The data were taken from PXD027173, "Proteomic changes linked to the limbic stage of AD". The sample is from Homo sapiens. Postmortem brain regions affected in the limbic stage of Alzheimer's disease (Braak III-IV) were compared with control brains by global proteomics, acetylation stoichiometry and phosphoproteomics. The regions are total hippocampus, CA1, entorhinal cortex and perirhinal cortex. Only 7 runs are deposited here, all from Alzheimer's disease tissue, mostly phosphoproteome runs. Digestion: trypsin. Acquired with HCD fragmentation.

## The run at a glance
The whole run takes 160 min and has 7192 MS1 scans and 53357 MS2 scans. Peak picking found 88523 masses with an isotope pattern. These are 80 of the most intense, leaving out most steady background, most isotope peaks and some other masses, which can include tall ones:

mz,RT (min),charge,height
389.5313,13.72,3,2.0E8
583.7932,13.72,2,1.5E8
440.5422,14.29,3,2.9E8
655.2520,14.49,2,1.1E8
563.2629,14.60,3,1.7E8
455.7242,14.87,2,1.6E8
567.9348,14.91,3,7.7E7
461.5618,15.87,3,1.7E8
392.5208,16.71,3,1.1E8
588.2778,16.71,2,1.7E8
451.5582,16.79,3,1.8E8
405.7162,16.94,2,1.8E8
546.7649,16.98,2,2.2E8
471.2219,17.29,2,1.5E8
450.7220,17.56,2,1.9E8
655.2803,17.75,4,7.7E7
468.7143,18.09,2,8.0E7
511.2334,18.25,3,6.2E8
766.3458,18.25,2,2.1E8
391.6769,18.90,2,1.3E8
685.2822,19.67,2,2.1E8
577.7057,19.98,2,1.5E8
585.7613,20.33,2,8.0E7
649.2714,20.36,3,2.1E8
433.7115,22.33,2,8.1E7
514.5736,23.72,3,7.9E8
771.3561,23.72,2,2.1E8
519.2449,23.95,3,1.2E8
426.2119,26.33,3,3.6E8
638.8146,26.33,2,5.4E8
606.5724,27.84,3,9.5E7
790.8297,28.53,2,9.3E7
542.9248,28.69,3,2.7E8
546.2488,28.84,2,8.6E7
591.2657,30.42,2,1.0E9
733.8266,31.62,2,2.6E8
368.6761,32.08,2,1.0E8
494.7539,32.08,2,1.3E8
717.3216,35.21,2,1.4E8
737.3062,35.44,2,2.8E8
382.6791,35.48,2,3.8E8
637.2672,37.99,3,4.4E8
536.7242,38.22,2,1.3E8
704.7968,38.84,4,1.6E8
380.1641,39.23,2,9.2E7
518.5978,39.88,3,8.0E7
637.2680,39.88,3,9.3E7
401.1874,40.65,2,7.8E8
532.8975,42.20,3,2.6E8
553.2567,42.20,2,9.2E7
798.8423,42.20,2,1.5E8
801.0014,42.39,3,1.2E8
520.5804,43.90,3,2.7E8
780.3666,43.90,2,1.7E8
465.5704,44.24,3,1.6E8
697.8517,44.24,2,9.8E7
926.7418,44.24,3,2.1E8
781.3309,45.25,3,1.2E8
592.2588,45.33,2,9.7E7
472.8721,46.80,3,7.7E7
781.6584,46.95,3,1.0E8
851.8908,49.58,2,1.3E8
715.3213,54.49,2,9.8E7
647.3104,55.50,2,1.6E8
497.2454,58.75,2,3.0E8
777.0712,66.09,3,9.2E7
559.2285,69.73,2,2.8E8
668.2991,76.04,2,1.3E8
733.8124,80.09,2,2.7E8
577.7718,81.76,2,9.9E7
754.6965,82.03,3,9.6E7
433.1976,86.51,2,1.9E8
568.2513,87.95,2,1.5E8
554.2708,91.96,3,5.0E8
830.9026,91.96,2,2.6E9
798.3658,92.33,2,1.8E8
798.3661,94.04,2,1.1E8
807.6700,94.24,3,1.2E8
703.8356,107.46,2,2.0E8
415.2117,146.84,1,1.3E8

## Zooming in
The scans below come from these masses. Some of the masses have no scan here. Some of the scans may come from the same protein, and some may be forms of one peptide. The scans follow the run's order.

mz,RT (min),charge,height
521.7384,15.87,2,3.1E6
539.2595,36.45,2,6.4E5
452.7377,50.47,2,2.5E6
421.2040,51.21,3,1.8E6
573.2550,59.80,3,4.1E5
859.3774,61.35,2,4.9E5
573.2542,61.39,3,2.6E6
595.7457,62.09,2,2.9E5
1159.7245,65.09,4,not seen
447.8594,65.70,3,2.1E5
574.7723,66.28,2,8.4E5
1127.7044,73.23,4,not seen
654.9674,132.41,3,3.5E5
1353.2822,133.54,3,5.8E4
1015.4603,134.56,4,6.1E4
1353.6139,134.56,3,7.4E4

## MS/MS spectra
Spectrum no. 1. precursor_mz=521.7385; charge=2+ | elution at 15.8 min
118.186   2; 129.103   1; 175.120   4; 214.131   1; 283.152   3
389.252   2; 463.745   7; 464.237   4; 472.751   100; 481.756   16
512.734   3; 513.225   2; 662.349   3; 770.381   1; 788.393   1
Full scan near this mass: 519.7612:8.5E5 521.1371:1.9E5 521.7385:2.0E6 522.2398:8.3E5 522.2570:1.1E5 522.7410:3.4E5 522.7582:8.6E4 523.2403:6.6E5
Interpreted peaks: {"y1+": 175.120, "y3+": 389.252, "y6+": 662.349, "b2+": 214.131, "y8-H3PO4+": 788.393, "b3-H3PO4+": 283.152, "b8-H3PO4+": 770.381, "prec-H3PO4++": 472.751, "prec-H2O++": 512.734, "prec-NH3++": 513.225}
Rank 1: RGS[+79.9663]SGETLR 98%

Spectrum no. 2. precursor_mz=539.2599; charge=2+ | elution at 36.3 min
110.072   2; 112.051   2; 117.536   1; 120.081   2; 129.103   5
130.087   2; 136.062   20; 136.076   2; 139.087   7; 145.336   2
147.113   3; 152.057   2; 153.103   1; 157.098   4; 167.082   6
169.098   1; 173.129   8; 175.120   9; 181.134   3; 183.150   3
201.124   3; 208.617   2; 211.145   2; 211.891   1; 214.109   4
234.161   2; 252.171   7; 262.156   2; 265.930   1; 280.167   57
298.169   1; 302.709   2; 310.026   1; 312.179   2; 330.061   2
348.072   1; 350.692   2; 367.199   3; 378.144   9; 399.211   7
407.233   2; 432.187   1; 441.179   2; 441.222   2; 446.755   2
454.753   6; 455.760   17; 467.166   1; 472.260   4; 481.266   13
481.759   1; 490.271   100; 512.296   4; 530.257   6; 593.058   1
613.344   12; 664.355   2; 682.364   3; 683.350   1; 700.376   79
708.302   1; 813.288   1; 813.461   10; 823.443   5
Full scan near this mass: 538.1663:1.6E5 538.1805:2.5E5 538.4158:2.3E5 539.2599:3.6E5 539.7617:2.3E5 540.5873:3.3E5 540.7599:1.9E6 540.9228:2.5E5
Interpreted peaks: {"y1+": 175.120, "y2+": 312.179, "y3+": 399.211, "y4+": 512.296, "y5+": 613.344, "y6+": 700.376, "y6++": 350.692, "y7+": 813.461, "y7++": 407.233, "y8++": 455.760, "b3+": 378.144, "y5-H2O++": 298.169, "y6-H2O+": 682.364, "y6-NH3+": 683.350, "y8-H2O++": 446.755, "b2-H3PO4+": 167.082, "b3-H3PO4+": 280.167, "b4-H3PO4+": 367.199, "prec-H3PO4++": 490.271, "prec-H2O++": 530.257, "internal-IS-CO": 173.129, "internal-PI-CO": 183.150, "internal-IS": 201.124, "internal-PI": 211.145, "imm H": 110.072}
Rank 1: S[+79.9663]PISTLSHR 99%

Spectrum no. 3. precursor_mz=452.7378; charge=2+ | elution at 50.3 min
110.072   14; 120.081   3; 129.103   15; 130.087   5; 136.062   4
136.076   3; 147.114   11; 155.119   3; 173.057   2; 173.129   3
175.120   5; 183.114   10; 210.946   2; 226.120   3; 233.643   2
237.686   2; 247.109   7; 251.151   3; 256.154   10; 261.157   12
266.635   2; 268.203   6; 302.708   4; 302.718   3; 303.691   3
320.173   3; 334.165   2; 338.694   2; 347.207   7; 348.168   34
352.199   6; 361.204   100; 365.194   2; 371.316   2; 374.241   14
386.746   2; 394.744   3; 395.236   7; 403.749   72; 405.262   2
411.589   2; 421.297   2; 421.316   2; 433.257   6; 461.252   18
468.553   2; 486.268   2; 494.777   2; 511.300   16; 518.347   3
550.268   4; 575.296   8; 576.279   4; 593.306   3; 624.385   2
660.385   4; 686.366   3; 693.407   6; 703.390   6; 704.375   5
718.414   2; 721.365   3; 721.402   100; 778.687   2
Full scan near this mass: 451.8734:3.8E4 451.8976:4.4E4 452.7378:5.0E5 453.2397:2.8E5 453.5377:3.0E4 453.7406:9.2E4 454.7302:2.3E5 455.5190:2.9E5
Interpreted peaks: {"y1+": 147.114, "y2+": 261.157, "y3+": 374.241, "y4+": 511.300, "y4++": 256.154, "y5+": 624.385, "y1-H2O+": 129.103, "y1-NH3+": 130.087, "y6-H3PO4+": 693.407, "y6-H3PO4++": 347.207, "b2-H3PO4+": 183.114, "b4-H3PO4+": 433.257, "b6-H3PO4+": 660.385, "prec-H3PO4++": 403.749, "internal-HIN": 365.194, "imm H": 110.072}
Rank 1: LS[+79.9663]IHINK 99%

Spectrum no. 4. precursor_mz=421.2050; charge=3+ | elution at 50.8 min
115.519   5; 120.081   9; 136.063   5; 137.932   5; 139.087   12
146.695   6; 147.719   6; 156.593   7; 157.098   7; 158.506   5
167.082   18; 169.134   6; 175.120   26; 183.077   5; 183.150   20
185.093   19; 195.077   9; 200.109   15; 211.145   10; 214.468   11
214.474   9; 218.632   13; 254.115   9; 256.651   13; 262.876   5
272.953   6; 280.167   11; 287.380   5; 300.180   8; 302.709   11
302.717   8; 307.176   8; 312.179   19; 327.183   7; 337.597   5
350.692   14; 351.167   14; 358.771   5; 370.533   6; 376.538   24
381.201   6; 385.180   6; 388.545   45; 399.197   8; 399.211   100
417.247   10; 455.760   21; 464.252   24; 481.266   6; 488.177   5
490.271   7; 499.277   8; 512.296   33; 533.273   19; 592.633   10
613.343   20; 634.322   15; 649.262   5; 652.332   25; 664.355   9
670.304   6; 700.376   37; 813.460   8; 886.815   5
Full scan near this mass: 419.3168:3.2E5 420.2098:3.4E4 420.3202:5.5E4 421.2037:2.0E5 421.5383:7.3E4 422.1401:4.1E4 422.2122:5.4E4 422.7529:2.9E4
Relative to scan 2, the neutral mass is about 184.09 Da heavier. Shared peaks include that scan's y2+, y3+, y4+, y5+, y6+, y6++, y7+ and y8++.
Interpreted peaks: {"y1+": 175.120, "y2+": 312.179, "y2++": 156.593, "y3+": 399.211, "y3++": 200.109, "y4+": 512.296, "y4++": 256.651, "y5+": 613.343, "y5++": 307.176, "y6+": 700.376, "y6++": 350.692, "y7+": 813.460, "y8++": 455.760, "b2+": 185.093, "b6+": 649.262, "y3-H2O+": 381.201, "y9-H3PO4++": 490.271, "b2-H2O+": 167.082, "b3-H3PO4+": 254.115, "b4-H3PO4+": 351.167, "b5-H3PO4+": 464.252, "b7-H3PO4+": 652.332, "a2+": 157.098, "prec-H3PO4+++": 388.545, "internal-PI-CO": 183.150, "internal-PI": 211.145}
Rank 1: SPS[+79.9663]PISTLSHR 55%; S[+79.9663]PSPISTLSHR 40%
Too few site-determining ions to place the modification firmly.

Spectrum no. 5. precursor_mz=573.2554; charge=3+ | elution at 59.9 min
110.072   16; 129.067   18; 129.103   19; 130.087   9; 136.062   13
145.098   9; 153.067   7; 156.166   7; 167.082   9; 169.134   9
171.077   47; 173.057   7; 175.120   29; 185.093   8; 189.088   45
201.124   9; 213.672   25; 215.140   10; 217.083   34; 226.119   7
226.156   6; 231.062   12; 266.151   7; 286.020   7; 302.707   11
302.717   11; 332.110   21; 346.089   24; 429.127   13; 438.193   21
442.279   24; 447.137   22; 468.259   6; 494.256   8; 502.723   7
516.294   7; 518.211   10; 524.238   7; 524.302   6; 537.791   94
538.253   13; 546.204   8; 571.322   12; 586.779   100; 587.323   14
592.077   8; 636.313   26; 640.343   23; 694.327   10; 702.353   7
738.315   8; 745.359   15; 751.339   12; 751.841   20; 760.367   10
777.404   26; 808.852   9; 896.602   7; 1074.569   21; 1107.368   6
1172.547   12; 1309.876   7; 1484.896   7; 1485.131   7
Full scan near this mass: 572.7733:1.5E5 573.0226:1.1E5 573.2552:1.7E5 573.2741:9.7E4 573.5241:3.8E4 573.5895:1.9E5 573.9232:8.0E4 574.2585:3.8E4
Interpreted peaks: {"y1+": 175.120, "y4+": 442.279, "y5+": 571.322, "y6+": 738.315, "y7++": 438.193, "y9++": 538.253, "y10+": 1172.547, "y10++": 586.779, "y11++": 636.313, "y13++": 751.339, "y14++": 808.852, "b2+": 217.083, "b3+": 332.110, "b4+": 447.137, "b5+": 546.204, "y6-H3PO4+": 640.343, "y7-H3PO4+": 777.404, "y10-H3PO4+": 1074.569, "y10-H3PO4++": 537.791, "y11-H3PO4++": 587.323, "y13-H3PO4++": 702.353, "b4-H2O+": 429.127, "a2+": 189.088, "a5+": 518.211, "internal-PS-H2O": 167.082, "internal-PS": 185.093, "internal-SL": 201.124, "internal-DD": 231.062, "internal-DDD": 346.089, "imm H": 110.072, "y13++ 13C": 751.841}
Rank 1: TDDDVPSLHS[+79.9663]EPVAR 99%

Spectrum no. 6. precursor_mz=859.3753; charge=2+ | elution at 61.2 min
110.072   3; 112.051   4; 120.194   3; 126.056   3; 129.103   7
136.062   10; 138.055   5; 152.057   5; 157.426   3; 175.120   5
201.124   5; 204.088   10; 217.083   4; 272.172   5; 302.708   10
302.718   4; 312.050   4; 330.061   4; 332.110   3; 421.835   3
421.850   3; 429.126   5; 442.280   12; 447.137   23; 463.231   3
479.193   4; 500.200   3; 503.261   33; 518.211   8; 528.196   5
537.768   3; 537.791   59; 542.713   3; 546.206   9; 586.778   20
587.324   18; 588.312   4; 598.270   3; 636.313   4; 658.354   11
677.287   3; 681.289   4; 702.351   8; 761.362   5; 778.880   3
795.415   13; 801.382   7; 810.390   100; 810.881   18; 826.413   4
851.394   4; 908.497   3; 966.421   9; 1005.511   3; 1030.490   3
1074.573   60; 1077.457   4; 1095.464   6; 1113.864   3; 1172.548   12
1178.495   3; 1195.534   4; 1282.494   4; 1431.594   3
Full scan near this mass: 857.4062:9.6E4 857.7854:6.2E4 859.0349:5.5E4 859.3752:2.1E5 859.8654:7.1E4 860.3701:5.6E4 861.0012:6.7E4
The same neutral mass as scan 5, at another charge. A modification may sit on another residue here, which would move the fragments between the two sites. Recurring here: scan 5's b3+, b4+, b5+, y1+, y4+, y10+, y10++ and y11++.
Interpreted peaks: {"y1+": 175.120, "y4+": 442.280, "y6+": 658.354, "y7+": 795.415, "y8+": 908.497, "y10+": 1172.548, "y10++": 586.778, "y11++": 636.313, "b2+": 217.083, "b3+": 332.110, "b4+": 447.137, "b5+": 546.206, "y10-H3PO4+": 1074.573, "y10-H3PO4++": 537.791, "y11-H3PO4++": 587.324, "y13-H3PO4++": 702.351, "b4-H2O+": 429.126, "b5-H2O+": 528.196, "b11-H3PO4+": 1178.495, "a5+": 518.211, "prec-H3PO4++": 810.390, "imm H": 110.072}
Rank 1: TDDDVPS[+79.9663]LHSEPVAR 99%

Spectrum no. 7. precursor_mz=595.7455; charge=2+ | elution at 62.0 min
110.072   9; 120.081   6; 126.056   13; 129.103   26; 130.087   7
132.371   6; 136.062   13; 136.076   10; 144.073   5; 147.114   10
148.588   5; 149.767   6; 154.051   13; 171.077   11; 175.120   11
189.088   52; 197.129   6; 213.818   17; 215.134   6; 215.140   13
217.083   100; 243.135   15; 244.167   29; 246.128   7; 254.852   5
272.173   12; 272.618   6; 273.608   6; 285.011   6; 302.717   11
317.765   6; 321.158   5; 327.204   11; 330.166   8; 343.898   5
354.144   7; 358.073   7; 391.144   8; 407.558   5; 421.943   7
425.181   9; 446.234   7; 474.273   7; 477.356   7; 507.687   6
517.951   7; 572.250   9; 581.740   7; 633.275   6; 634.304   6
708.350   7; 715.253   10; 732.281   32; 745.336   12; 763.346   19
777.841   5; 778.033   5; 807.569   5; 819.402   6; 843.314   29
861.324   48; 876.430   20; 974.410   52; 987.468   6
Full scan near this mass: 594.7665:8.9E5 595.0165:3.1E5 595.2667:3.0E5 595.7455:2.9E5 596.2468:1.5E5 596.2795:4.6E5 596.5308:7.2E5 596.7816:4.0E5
Interpreted peaks: {"y1+": 147.114, "y2+": 244.167, "y3+": 425.181, "y4+": 572.250, "y5+": 732.281, "y6+": 861.324, "y7+": 974.410, "b2+": 217.083, "b3+": 330.166, "y1-H2O+": 129.103, "y1-NH3+": 130.087, "y3-H3PO4+": 327.204, "y4-H3PO4+": 474.273, "y5-H3PO4+": 634.304, "y5-NH3+": 715.253, "y6-H3PO4+": 763.346, "y6-H2O+": 843.314, "y7-H3PO4+": 876.430, "a2+": 189.088, "internal-EI-CO": 215.140, "internal-EI": 243.135, "imm F": 120.081}
Rank 1: SEIEC[+57.0215]FT[+79.9663]PK 99%

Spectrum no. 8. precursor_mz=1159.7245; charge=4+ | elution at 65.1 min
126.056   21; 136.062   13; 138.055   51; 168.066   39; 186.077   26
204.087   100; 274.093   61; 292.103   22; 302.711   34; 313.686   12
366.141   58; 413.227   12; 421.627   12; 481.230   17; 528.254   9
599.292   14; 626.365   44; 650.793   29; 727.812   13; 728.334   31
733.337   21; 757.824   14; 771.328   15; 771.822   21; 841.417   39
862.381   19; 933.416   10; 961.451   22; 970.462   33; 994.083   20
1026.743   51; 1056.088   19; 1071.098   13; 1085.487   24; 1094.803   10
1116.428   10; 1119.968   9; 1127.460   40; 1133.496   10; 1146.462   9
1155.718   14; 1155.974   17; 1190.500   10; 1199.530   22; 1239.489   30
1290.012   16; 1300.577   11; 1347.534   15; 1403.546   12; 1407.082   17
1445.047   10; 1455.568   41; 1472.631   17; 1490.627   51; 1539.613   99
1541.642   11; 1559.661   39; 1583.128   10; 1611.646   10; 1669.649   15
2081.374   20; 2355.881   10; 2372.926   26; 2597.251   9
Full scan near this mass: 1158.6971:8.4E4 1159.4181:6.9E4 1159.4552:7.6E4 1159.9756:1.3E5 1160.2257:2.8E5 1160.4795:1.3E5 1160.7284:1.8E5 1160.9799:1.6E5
Interpreted peaks: {"y5+": 626.365, "y5++": 313.686, "y8+": 961.451, "y8++": 481.230, "y20++": 1239.489, "y21++": 1290.012, "y22++": 1347.534, "y24++": 1455.568, "y26++": 1539.613, "y26+++": 1026.743, "y27++": 1583.128, "y28++": 1611.646, "y30+++": 1146.462, "b3+": 413.227, "b4+": 528.254, "b5+": 599.292, "b6+": 728.334, "b7+": 841.417, "b8+": 970.462, "b9+": 1085.487, "b10+": 1199.530, "b11+": 1300.577, "b11++": 650.793, "y20-H3PO4++": 1190.500, "y23-NH3++": 1403.546, "y26-H3PO4++": 1490.627, "b13-NH3++": 727.812, "b14-NH3+": 1541.642, "b14-NH3++": 771.328, "b21-NH3++": 1119.968}
Rank 1: RQQDAEIEDNTNGSPASEDTPEEEEEEEEEEEPAS[+79.9663]PPERK 90%

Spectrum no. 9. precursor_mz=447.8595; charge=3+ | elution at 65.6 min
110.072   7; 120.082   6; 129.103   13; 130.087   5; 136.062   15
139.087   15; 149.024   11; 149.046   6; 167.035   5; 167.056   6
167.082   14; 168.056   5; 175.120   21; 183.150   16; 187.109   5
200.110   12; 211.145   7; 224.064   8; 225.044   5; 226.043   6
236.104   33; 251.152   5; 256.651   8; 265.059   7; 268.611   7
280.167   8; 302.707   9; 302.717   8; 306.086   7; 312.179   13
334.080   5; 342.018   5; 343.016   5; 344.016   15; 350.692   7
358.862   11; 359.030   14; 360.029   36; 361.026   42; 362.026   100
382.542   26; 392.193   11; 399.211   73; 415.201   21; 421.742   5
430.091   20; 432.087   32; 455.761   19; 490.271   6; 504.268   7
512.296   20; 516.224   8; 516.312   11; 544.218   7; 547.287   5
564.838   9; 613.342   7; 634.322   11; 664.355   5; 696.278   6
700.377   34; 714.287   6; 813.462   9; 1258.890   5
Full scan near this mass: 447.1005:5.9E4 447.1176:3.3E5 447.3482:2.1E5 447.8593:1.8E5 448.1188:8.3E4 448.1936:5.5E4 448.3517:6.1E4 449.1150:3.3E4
Relative to scan 2, the neutral mass is about 264.05 Da heavier. Shared peaks include scan 2's y2+, y3+, y4+, y5+, y6+, y6++, y7+ and y8++.
Interpreted peaks: {"y1+": 175.120, "y2+": 312.179, "y3+": 399.211, "y3++": 200.110, "y4+": 512.296, "y4++": 256.651, "y5+": 613.342, "y6+": 700.377, "y6++": 350.692, "y7+": 813.462, "y8++": 455.761, "y10+++": 392.193, "b2+": 265.059, "y9-H3PO4++": 490.271, "b2-H3PO4+": 167.082, "b3-H3PO4+": 334.080, "b5-H3PO4+": 544.218, "prec-H3PO4+++": 415.201, "imm H": 110.072}
Rank 1: S[+79.9663]PS[+79.9663]PISTLSHR 99%

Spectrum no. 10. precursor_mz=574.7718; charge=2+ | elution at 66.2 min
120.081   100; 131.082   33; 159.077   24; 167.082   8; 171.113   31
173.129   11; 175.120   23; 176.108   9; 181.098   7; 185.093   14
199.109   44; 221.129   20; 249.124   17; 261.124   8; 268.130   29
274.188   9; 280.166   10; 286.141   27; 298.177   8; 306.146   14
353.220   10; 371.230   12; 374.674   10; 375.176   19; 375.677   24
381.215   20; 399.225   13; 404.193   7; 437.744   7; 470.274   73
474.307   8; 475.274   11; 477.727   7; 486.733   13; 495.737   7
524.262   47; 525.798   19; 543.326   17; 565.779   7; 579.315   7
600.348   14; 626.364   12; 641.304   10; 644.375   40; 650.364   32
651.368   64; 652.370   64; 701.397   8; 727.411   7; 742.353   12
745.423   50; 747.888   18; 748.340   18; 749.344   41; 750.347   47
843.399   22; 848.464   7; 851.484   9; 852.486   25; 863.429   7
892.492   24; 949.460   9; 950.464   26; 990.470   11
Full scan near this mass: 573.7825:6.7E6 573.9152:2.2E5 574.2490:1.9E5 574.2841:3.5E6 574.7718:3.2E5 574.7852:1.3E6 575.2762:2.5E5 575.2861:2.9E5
Interpreted peaks: {"y1+": 175.120, "y2+": 274.188, "y4+": 474.307, "y5+": 641.304, "y6+": 742.353, "y7+": 843.399, "y8+": 990.470, "y8++": 495.737, "b2+": 159.077, "b3+": 306.146, "y5-H3PO4+": 543.326, "y6-H3PO4+": 644.375, "y7-H3PO4+": 745.423, "y8-H3PO4+": 892.492, "y8-H2O++": 486.733, "a2+": 131.082, "imm F": 120.081}
Rank 1: SAFTTS[+79.9663]TVVR 95%

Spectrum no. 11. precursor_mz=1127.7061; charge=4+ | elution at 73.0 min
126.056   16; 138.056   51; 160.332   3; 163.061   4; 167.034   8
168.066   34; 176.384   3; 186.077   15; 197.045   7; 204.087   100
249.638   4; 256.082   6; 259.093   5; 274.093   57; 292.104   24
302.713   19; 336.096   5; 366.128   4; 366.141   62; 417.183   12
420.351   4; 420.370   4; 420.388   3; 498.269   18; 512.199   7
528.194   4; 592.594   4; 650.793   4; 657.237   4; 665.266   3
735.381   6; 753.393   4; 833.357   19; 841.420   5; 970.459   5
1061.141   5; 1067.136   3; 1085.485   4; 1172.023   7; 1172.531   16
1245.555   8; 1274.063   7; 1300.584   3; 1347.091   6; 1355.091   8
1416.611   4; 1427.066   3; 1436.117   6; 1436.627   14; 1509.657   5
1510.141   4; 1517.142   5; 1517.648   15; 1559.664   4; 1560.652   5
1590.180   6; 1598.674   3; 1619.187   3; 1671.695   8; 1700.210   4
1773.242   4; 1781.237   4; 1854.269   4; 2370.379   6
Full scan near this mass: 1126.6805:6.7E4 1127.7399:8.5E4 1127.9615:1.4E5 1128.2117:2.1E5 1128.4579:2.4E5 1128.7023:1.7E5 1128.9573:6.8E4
Relative to scan 8, this peptide measures about 128.07 Da lighter. Shared peaks include scan 8's b7+, b8+, b9+, b11+ and b11++. Moved by the same mass, divided by the ion's charge: that scan's y8++ to 417.183 (y7++ here).
Interpreted peaks: {"y4+": 498.269, "y4++": 249.638, "y5+": 665.266, "y7+": 833.357, "y7++": 417.183, "b7+": 841.420, "b8+": 970.459, "b9+": 1085.485, "b11+": 1300.584, "b11++": 650.793, "y7-H3PO4+": 735.381}
Rank 1: RQQDAEIEDNTNGSPASEDTPEEEEEEEEEEEPAS[+79.9663]PPER 60%; something unlisted 40%

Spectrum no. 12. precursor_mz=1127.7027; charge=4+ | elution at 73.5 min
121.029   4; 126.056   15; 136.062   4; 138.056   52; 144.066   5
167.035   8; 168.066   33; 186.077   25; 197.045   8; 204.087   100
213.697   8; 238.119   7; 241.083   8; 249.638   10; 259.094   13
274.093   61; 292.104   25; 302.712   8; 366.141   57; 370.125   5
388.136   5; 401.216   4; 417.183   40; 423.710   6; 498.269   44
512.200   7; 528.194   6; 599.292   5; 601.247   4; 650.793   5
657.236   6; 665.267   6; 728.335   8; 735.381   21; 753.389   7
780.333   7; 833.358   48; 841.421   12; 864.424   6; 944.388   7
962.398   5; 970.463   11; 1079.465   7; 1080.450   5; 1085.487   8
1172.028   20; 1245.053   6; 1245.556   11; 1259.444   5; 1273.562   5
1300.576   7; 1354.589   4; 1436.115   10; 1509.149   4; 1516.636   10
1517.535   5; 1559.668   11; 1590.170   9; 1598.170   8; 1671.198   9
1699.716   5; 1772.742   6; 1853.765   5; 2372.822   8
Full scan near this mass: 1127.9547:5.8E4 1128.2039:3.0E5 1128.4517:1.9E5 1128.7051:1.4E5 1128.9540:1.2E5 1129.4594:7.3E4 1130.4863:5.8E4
Relative to scan 8, the neutral mass is about 128.09 Da lighter. Recurring here: scan 8's b5+, b6+, b7+, b8+, b9+, b11+ and b11++. Moved by the same mass, divided by the ion's charge: that scan's y5+ to 498.269 (y4+ here), y5++ to 249.638 (y4++ here), y8+ to 833.358 (y7+ here), y8++ to 417.183 (y7++ here).
Interpreted peaks: {"y3+": 401.216, "y4+": 498.269, "y4++": 249.638, "y5+": 665.267, "y7+": 833.358, "y7++": 417.183, "y8+": 962.398, "b5+": 599.292, "b6+": 728.335, "b7+": 841.421, "b8+": 970.463, "b9+": 1085.487, "b11+": 1300.576, "b11++": 650.793, "y7-H3PO4+": 735.381, "y8-H3PO4+": 864.424, "y8-H2O+": 944.388, "internal-EEE-H2O": 370.125, "internal-EEE": 388.136, "internal-PASEDT": 601.247}
Rank 1: RQQDAEIEDNTNGSPASEDTPEEEEEEEEEEEPAS[+79.9663]PPER 90%

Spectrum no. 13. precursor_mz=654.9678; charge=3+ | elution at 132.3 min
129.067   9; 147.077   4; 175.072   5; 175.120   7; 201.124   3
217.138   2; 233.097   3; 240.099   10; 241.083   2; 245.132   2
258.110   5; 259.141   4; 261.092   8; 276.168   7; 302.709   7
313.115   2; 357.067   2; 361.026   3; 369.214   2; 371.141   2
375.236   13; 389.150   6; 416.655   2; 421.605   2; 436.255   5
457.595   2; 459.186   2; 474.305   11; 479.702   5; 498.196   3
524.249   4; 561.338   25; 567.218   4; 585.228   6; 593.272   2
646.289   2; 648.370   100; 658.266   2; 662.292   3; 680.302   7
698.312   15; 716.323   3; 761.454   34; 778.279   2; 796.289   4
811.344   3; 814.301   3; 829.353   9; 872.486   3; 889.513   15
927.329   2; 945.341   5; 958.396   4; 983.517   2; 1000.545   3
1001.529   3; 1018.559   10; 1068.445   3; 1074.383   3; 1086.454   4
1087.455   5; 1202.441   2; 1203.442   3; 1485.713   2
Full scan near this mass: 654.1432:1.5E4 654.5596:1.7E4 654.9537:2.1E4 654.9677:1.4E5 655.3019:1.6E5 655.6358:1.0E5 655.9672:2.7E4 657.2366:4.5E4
Interpreted peaks: {"y1+": 175.120, "y2+": 276.168, "y3+": 375.236, "y4+": 474.305, "y5+": 561.338, "y6+": 648.370, "y7+": 761.454, "y8+": 889.513, "y9+": 1018.559, "b2+": 175.072, "b8+": 814.301, "b9+": 945.341, "b10+": 1074.383, "b11+": 1202.441, "y2-NH3+": 259.141, "y8-NH3+": 872.486, "y8-H2O++": 436.255, "y9-H2O+": 1000.545, "y9-NH3+": 1001.529, "b5-H3PO4+": 459.186, "b8-H3PO4+": 716.323, "b8-H2O+": 796.289, "b9-H2O+": 927.329, "a2+": 147.077, "internal-SL": 201.124, "internal-LM-CO": 217.138, "internal-ME-CO": 233.097, "internal-EQ-H2O": 240.099, "internal-LM": 245.132, "internal-EQ": 258.110, "internal-ME": 261.092, "internal-MEQ-H2O": 371.141, "internal-MEQ": 389.150, "b11+ 13C": 1203.442}
Rank 1: SSSS[+79.9663]QGSLMEQISSVVTR 50%; SSS[+79.9663]SQGSLMEQISSVVTR 30%; SSSSQGS[+79.9663]LMEQISSVVTR 20%
Too few site-determining ions to place the modification firmly.

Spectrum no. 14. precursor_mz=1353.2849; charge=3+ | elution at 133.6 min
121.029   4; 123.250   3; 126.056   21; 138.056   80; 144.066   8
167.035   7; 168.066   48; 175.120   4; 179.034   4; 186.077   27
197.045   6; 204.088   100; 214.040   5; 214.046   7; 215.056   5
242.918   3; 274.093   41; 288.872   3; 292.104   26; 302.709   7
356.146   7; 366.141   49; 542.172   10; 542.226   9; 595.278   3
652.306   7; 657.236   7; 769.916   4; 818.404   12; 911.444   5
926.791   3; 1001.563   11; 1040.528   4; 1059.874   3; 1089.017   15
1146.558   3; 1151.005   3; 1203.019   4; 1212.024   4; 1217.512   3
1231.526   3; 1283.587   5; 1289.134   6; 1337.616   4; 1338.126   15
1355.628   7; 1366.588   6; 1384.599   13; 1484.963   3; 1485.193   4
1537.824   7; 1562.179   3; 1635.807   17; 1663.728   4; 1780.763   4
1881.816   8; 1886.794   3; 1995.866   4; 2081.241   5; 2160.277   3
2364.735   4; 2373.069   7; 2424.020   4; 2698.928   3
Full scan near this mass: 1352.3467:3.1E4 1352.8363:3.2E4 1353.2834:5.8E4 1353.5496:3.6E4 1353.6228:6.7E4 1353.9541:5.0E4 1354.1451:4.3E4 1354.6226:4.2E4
Interpreted peaks: {"y1+": 175.120, "y9+": 1001.563, "y11+": 1283.587, "y15+": 1635.807, "y15++": 818.404, "y16++": 911.444, "y19++": 1089.017, "y25++": 1337.616, "b7+": 652.306, "b15+": 1384.599, "b20+": 1780.763, "b21+": 1881.816, "b25++": 1212.024, "y15-H3PO4+": 1537.824, "b15-H2O+": 1366.588, "b25-H2O++": 1203.019}
Rank 1: DSAAGHLPGSESSSTPGNGATPEEWPALADS[+79.9663]PTTLTEALR 60%; something unlisted 40%

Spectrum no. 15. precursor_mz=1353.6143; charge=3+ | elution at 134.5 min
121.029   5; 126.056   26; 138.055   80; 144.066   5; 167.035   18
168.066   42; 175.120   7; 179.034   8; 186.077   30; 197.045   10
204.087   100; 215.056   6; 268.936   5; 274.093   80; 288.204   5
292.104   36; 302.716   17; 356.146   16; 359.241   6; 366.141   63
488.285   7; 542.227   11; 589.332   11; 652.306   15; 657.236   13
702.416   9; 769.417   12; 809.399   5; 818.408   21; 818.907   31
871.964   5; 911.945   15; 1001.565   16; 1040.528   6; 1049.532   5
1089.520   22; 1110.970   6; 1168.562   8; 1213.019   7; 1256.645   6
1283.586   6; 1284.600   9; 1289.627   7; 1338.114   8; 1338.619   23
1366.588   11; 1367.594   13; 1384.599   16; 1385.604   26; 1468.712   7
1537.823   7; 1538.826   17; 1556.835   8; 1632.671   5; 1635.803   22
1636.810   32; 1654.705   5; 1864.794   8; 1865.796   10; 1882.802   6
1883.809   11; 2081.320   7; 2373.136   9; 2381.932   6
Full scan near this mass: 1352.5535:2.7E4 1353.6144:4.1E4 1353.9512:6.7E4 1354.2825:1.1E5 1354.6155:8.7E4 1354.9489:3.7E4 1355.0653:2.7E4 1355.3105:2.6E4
Interpreted peaks: {"y1+": 175.120, "y2+": 288.204, "y3+": 359.241, "y4+": 488.285, "y5+": 589.332, "y6+": 702.416, "y9+": 1001.565, "y10+": 1168.562, "y11+": 1283.586, "y15+": 1635.803, "y15++": 818.408, "y25++": 1338.114, "b7+": 652.306, "b15+": 1384.599, "b21+": 1882.802, "y12-H3PO4+": 1256.645, "y15-H3PO4+": 1537.823, "y15-H3PO4++": 769.417, "y15-H2O++": 809.399, "b15-H2O+": 1366.588, "b21-H2O+": 1864.794, "b21-NH3+": 1865.796, "b24-NH3++": 1110.970, "internal-PEE": 356.146, "internal-PEEW": 542.227, "y15++ 13C": 818.907, "y11+ 13C": 1284.600, "y25++ 13C": 1338.619, "b15-H2O+ 13C": 1367.594, "b15+ 13C": 1385.604, "y15+ 13C": 1636.810, "b21+ 13C": 1883.809}
Rank 1: DSAAGHLPGSESSSTPGN[+0.9840]GATPEEWPALADS[+79.9663]PTTLTEALR 90%

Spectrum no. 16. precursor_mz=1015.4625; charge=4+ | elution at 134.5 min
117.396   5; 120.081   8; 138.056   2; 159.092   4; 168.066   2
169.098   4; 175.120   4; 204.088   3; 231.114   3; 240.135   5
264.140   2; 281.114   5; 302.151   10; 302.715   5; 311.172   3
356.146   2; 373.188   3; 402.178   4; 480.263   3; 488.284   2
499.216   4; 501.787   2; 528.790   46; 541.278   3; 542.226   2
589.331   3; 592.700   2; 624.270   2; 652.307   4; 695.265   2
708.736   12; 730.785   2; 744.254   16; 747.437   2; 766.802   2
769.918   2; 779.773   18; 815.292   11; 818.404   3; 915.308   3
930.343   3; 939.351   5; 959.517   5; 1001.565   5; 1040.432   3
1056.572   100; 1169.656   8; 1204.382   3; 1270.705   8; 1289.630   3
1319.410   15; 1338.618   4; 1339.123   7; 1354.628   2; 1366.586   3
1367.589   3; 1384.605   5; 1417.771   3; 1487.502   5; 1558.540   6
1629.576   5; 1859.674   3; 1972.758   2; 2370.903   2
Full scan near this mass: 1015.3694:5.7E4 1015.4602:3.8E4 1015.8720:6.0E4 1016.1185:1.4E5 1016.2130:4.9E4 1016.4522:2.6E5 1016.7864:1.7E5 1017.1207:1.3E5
Same neutral mass as scan 15, at another charge and at about the same time. Recurring here: scan 15's b7+, b15+, y1+, y4+, y5+, y9+ and y15++.
Interpreted peaks: {"y1+": 175.120, "y4+": 488.284, "y5+": 589.331, "y9+": 1001.565, "y12+": 1354.628, "y15++": 818.404, "b7+": 652.307, "b15+": 1384.605, "b15-H2O+": 1366.586, "imm W": 159.092, "b15-H2O+ 13C": 1367.589}
Rank 1: DSAAGHLPGSESSSTPGN[+0.9840]GATPEEWPALADS[+79.9663]PTTLTEALR 55%; something unlisted 45%

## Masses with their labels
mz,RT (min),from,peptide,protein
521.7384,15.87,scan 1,RGS[+79.9663]SGETLR,GRM5
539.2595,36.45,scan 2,S[+79.9663]PISTLSHR,GRM5
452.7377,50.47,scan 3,LS[+79.9663]IHINK,GRM5
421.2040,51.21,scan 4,SPS[+79.9663]PISTLSHR (site uncertain),GRM5
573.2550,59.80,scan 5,TDDDVPSLHS[+79.9663]EPVAR,GRM5
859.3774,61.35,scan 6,TDDDVPS[+79.9663]LHSEPVAR,GRM5
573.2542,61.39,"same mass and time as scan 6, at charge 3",TDDDVPS[+79.9663]LHSEPVAR,GRM5
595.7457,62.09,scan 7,SEIEC[+57.0215]FT[+79.9663]PK,GRM5
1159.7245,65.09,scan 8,RQQDAEIEDNTNGSPASEDTPEEEEEEEEEEEPAS[+79.9663]PPERK,NGEF
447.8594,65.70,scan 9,S[+79.9663]PS[+79.9663]PISTLSHR,GRM5
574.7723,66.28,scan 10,SAFTTS[+79.9663]TVVR,GRM5
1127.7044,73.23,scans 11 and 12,RQQDAEIEDNTNGSPASEDTPEEEEEEEEEEEPAS[+79.9663]PPER,NGEF
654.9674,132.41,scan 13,SSSS[+79.9663]QGSLMEQISSVVTR (site uncertain),GRM5
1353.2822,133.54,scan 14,DSAAGHLPGSESSSTPGNGATPEEWPALADS[+79.9663]PTTLTEALR (uncertain),"a variant or close relative of NGEF, if the peptide is right"
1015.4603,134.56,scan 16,DSAAGHLPGSESSSTPGN[+0.9840]GATPEEWPALADS[+79.9663]PTTLTEALR (uncertain),"a variant or close relative of NGEF, if the peptide is right"
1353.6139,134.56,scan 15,DSAAGHLPGSESSSTPGN[+0.9840]GATPEEWPALADS[+79.9663]PTTLTEALR,a variant or close relative of NGEF

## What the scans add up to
- Scans 1, 2, 3, 4, 5, 6, 7, 9, 10 and 13: 8 peptides of Metabotropic glutamate receptor 5 (GRM5, P41594). These scans cover residues 835-844, 869-877, 888-896, 933-939, 1018-1028 and 1035-1067 of its 1212 residues.
- Scans 8, 12 and 15: 3 peptides of Ephexin-1 (NGEF, Q8N5V2) or of its close relatives. Scans 11, 14 and 16 may belong here too.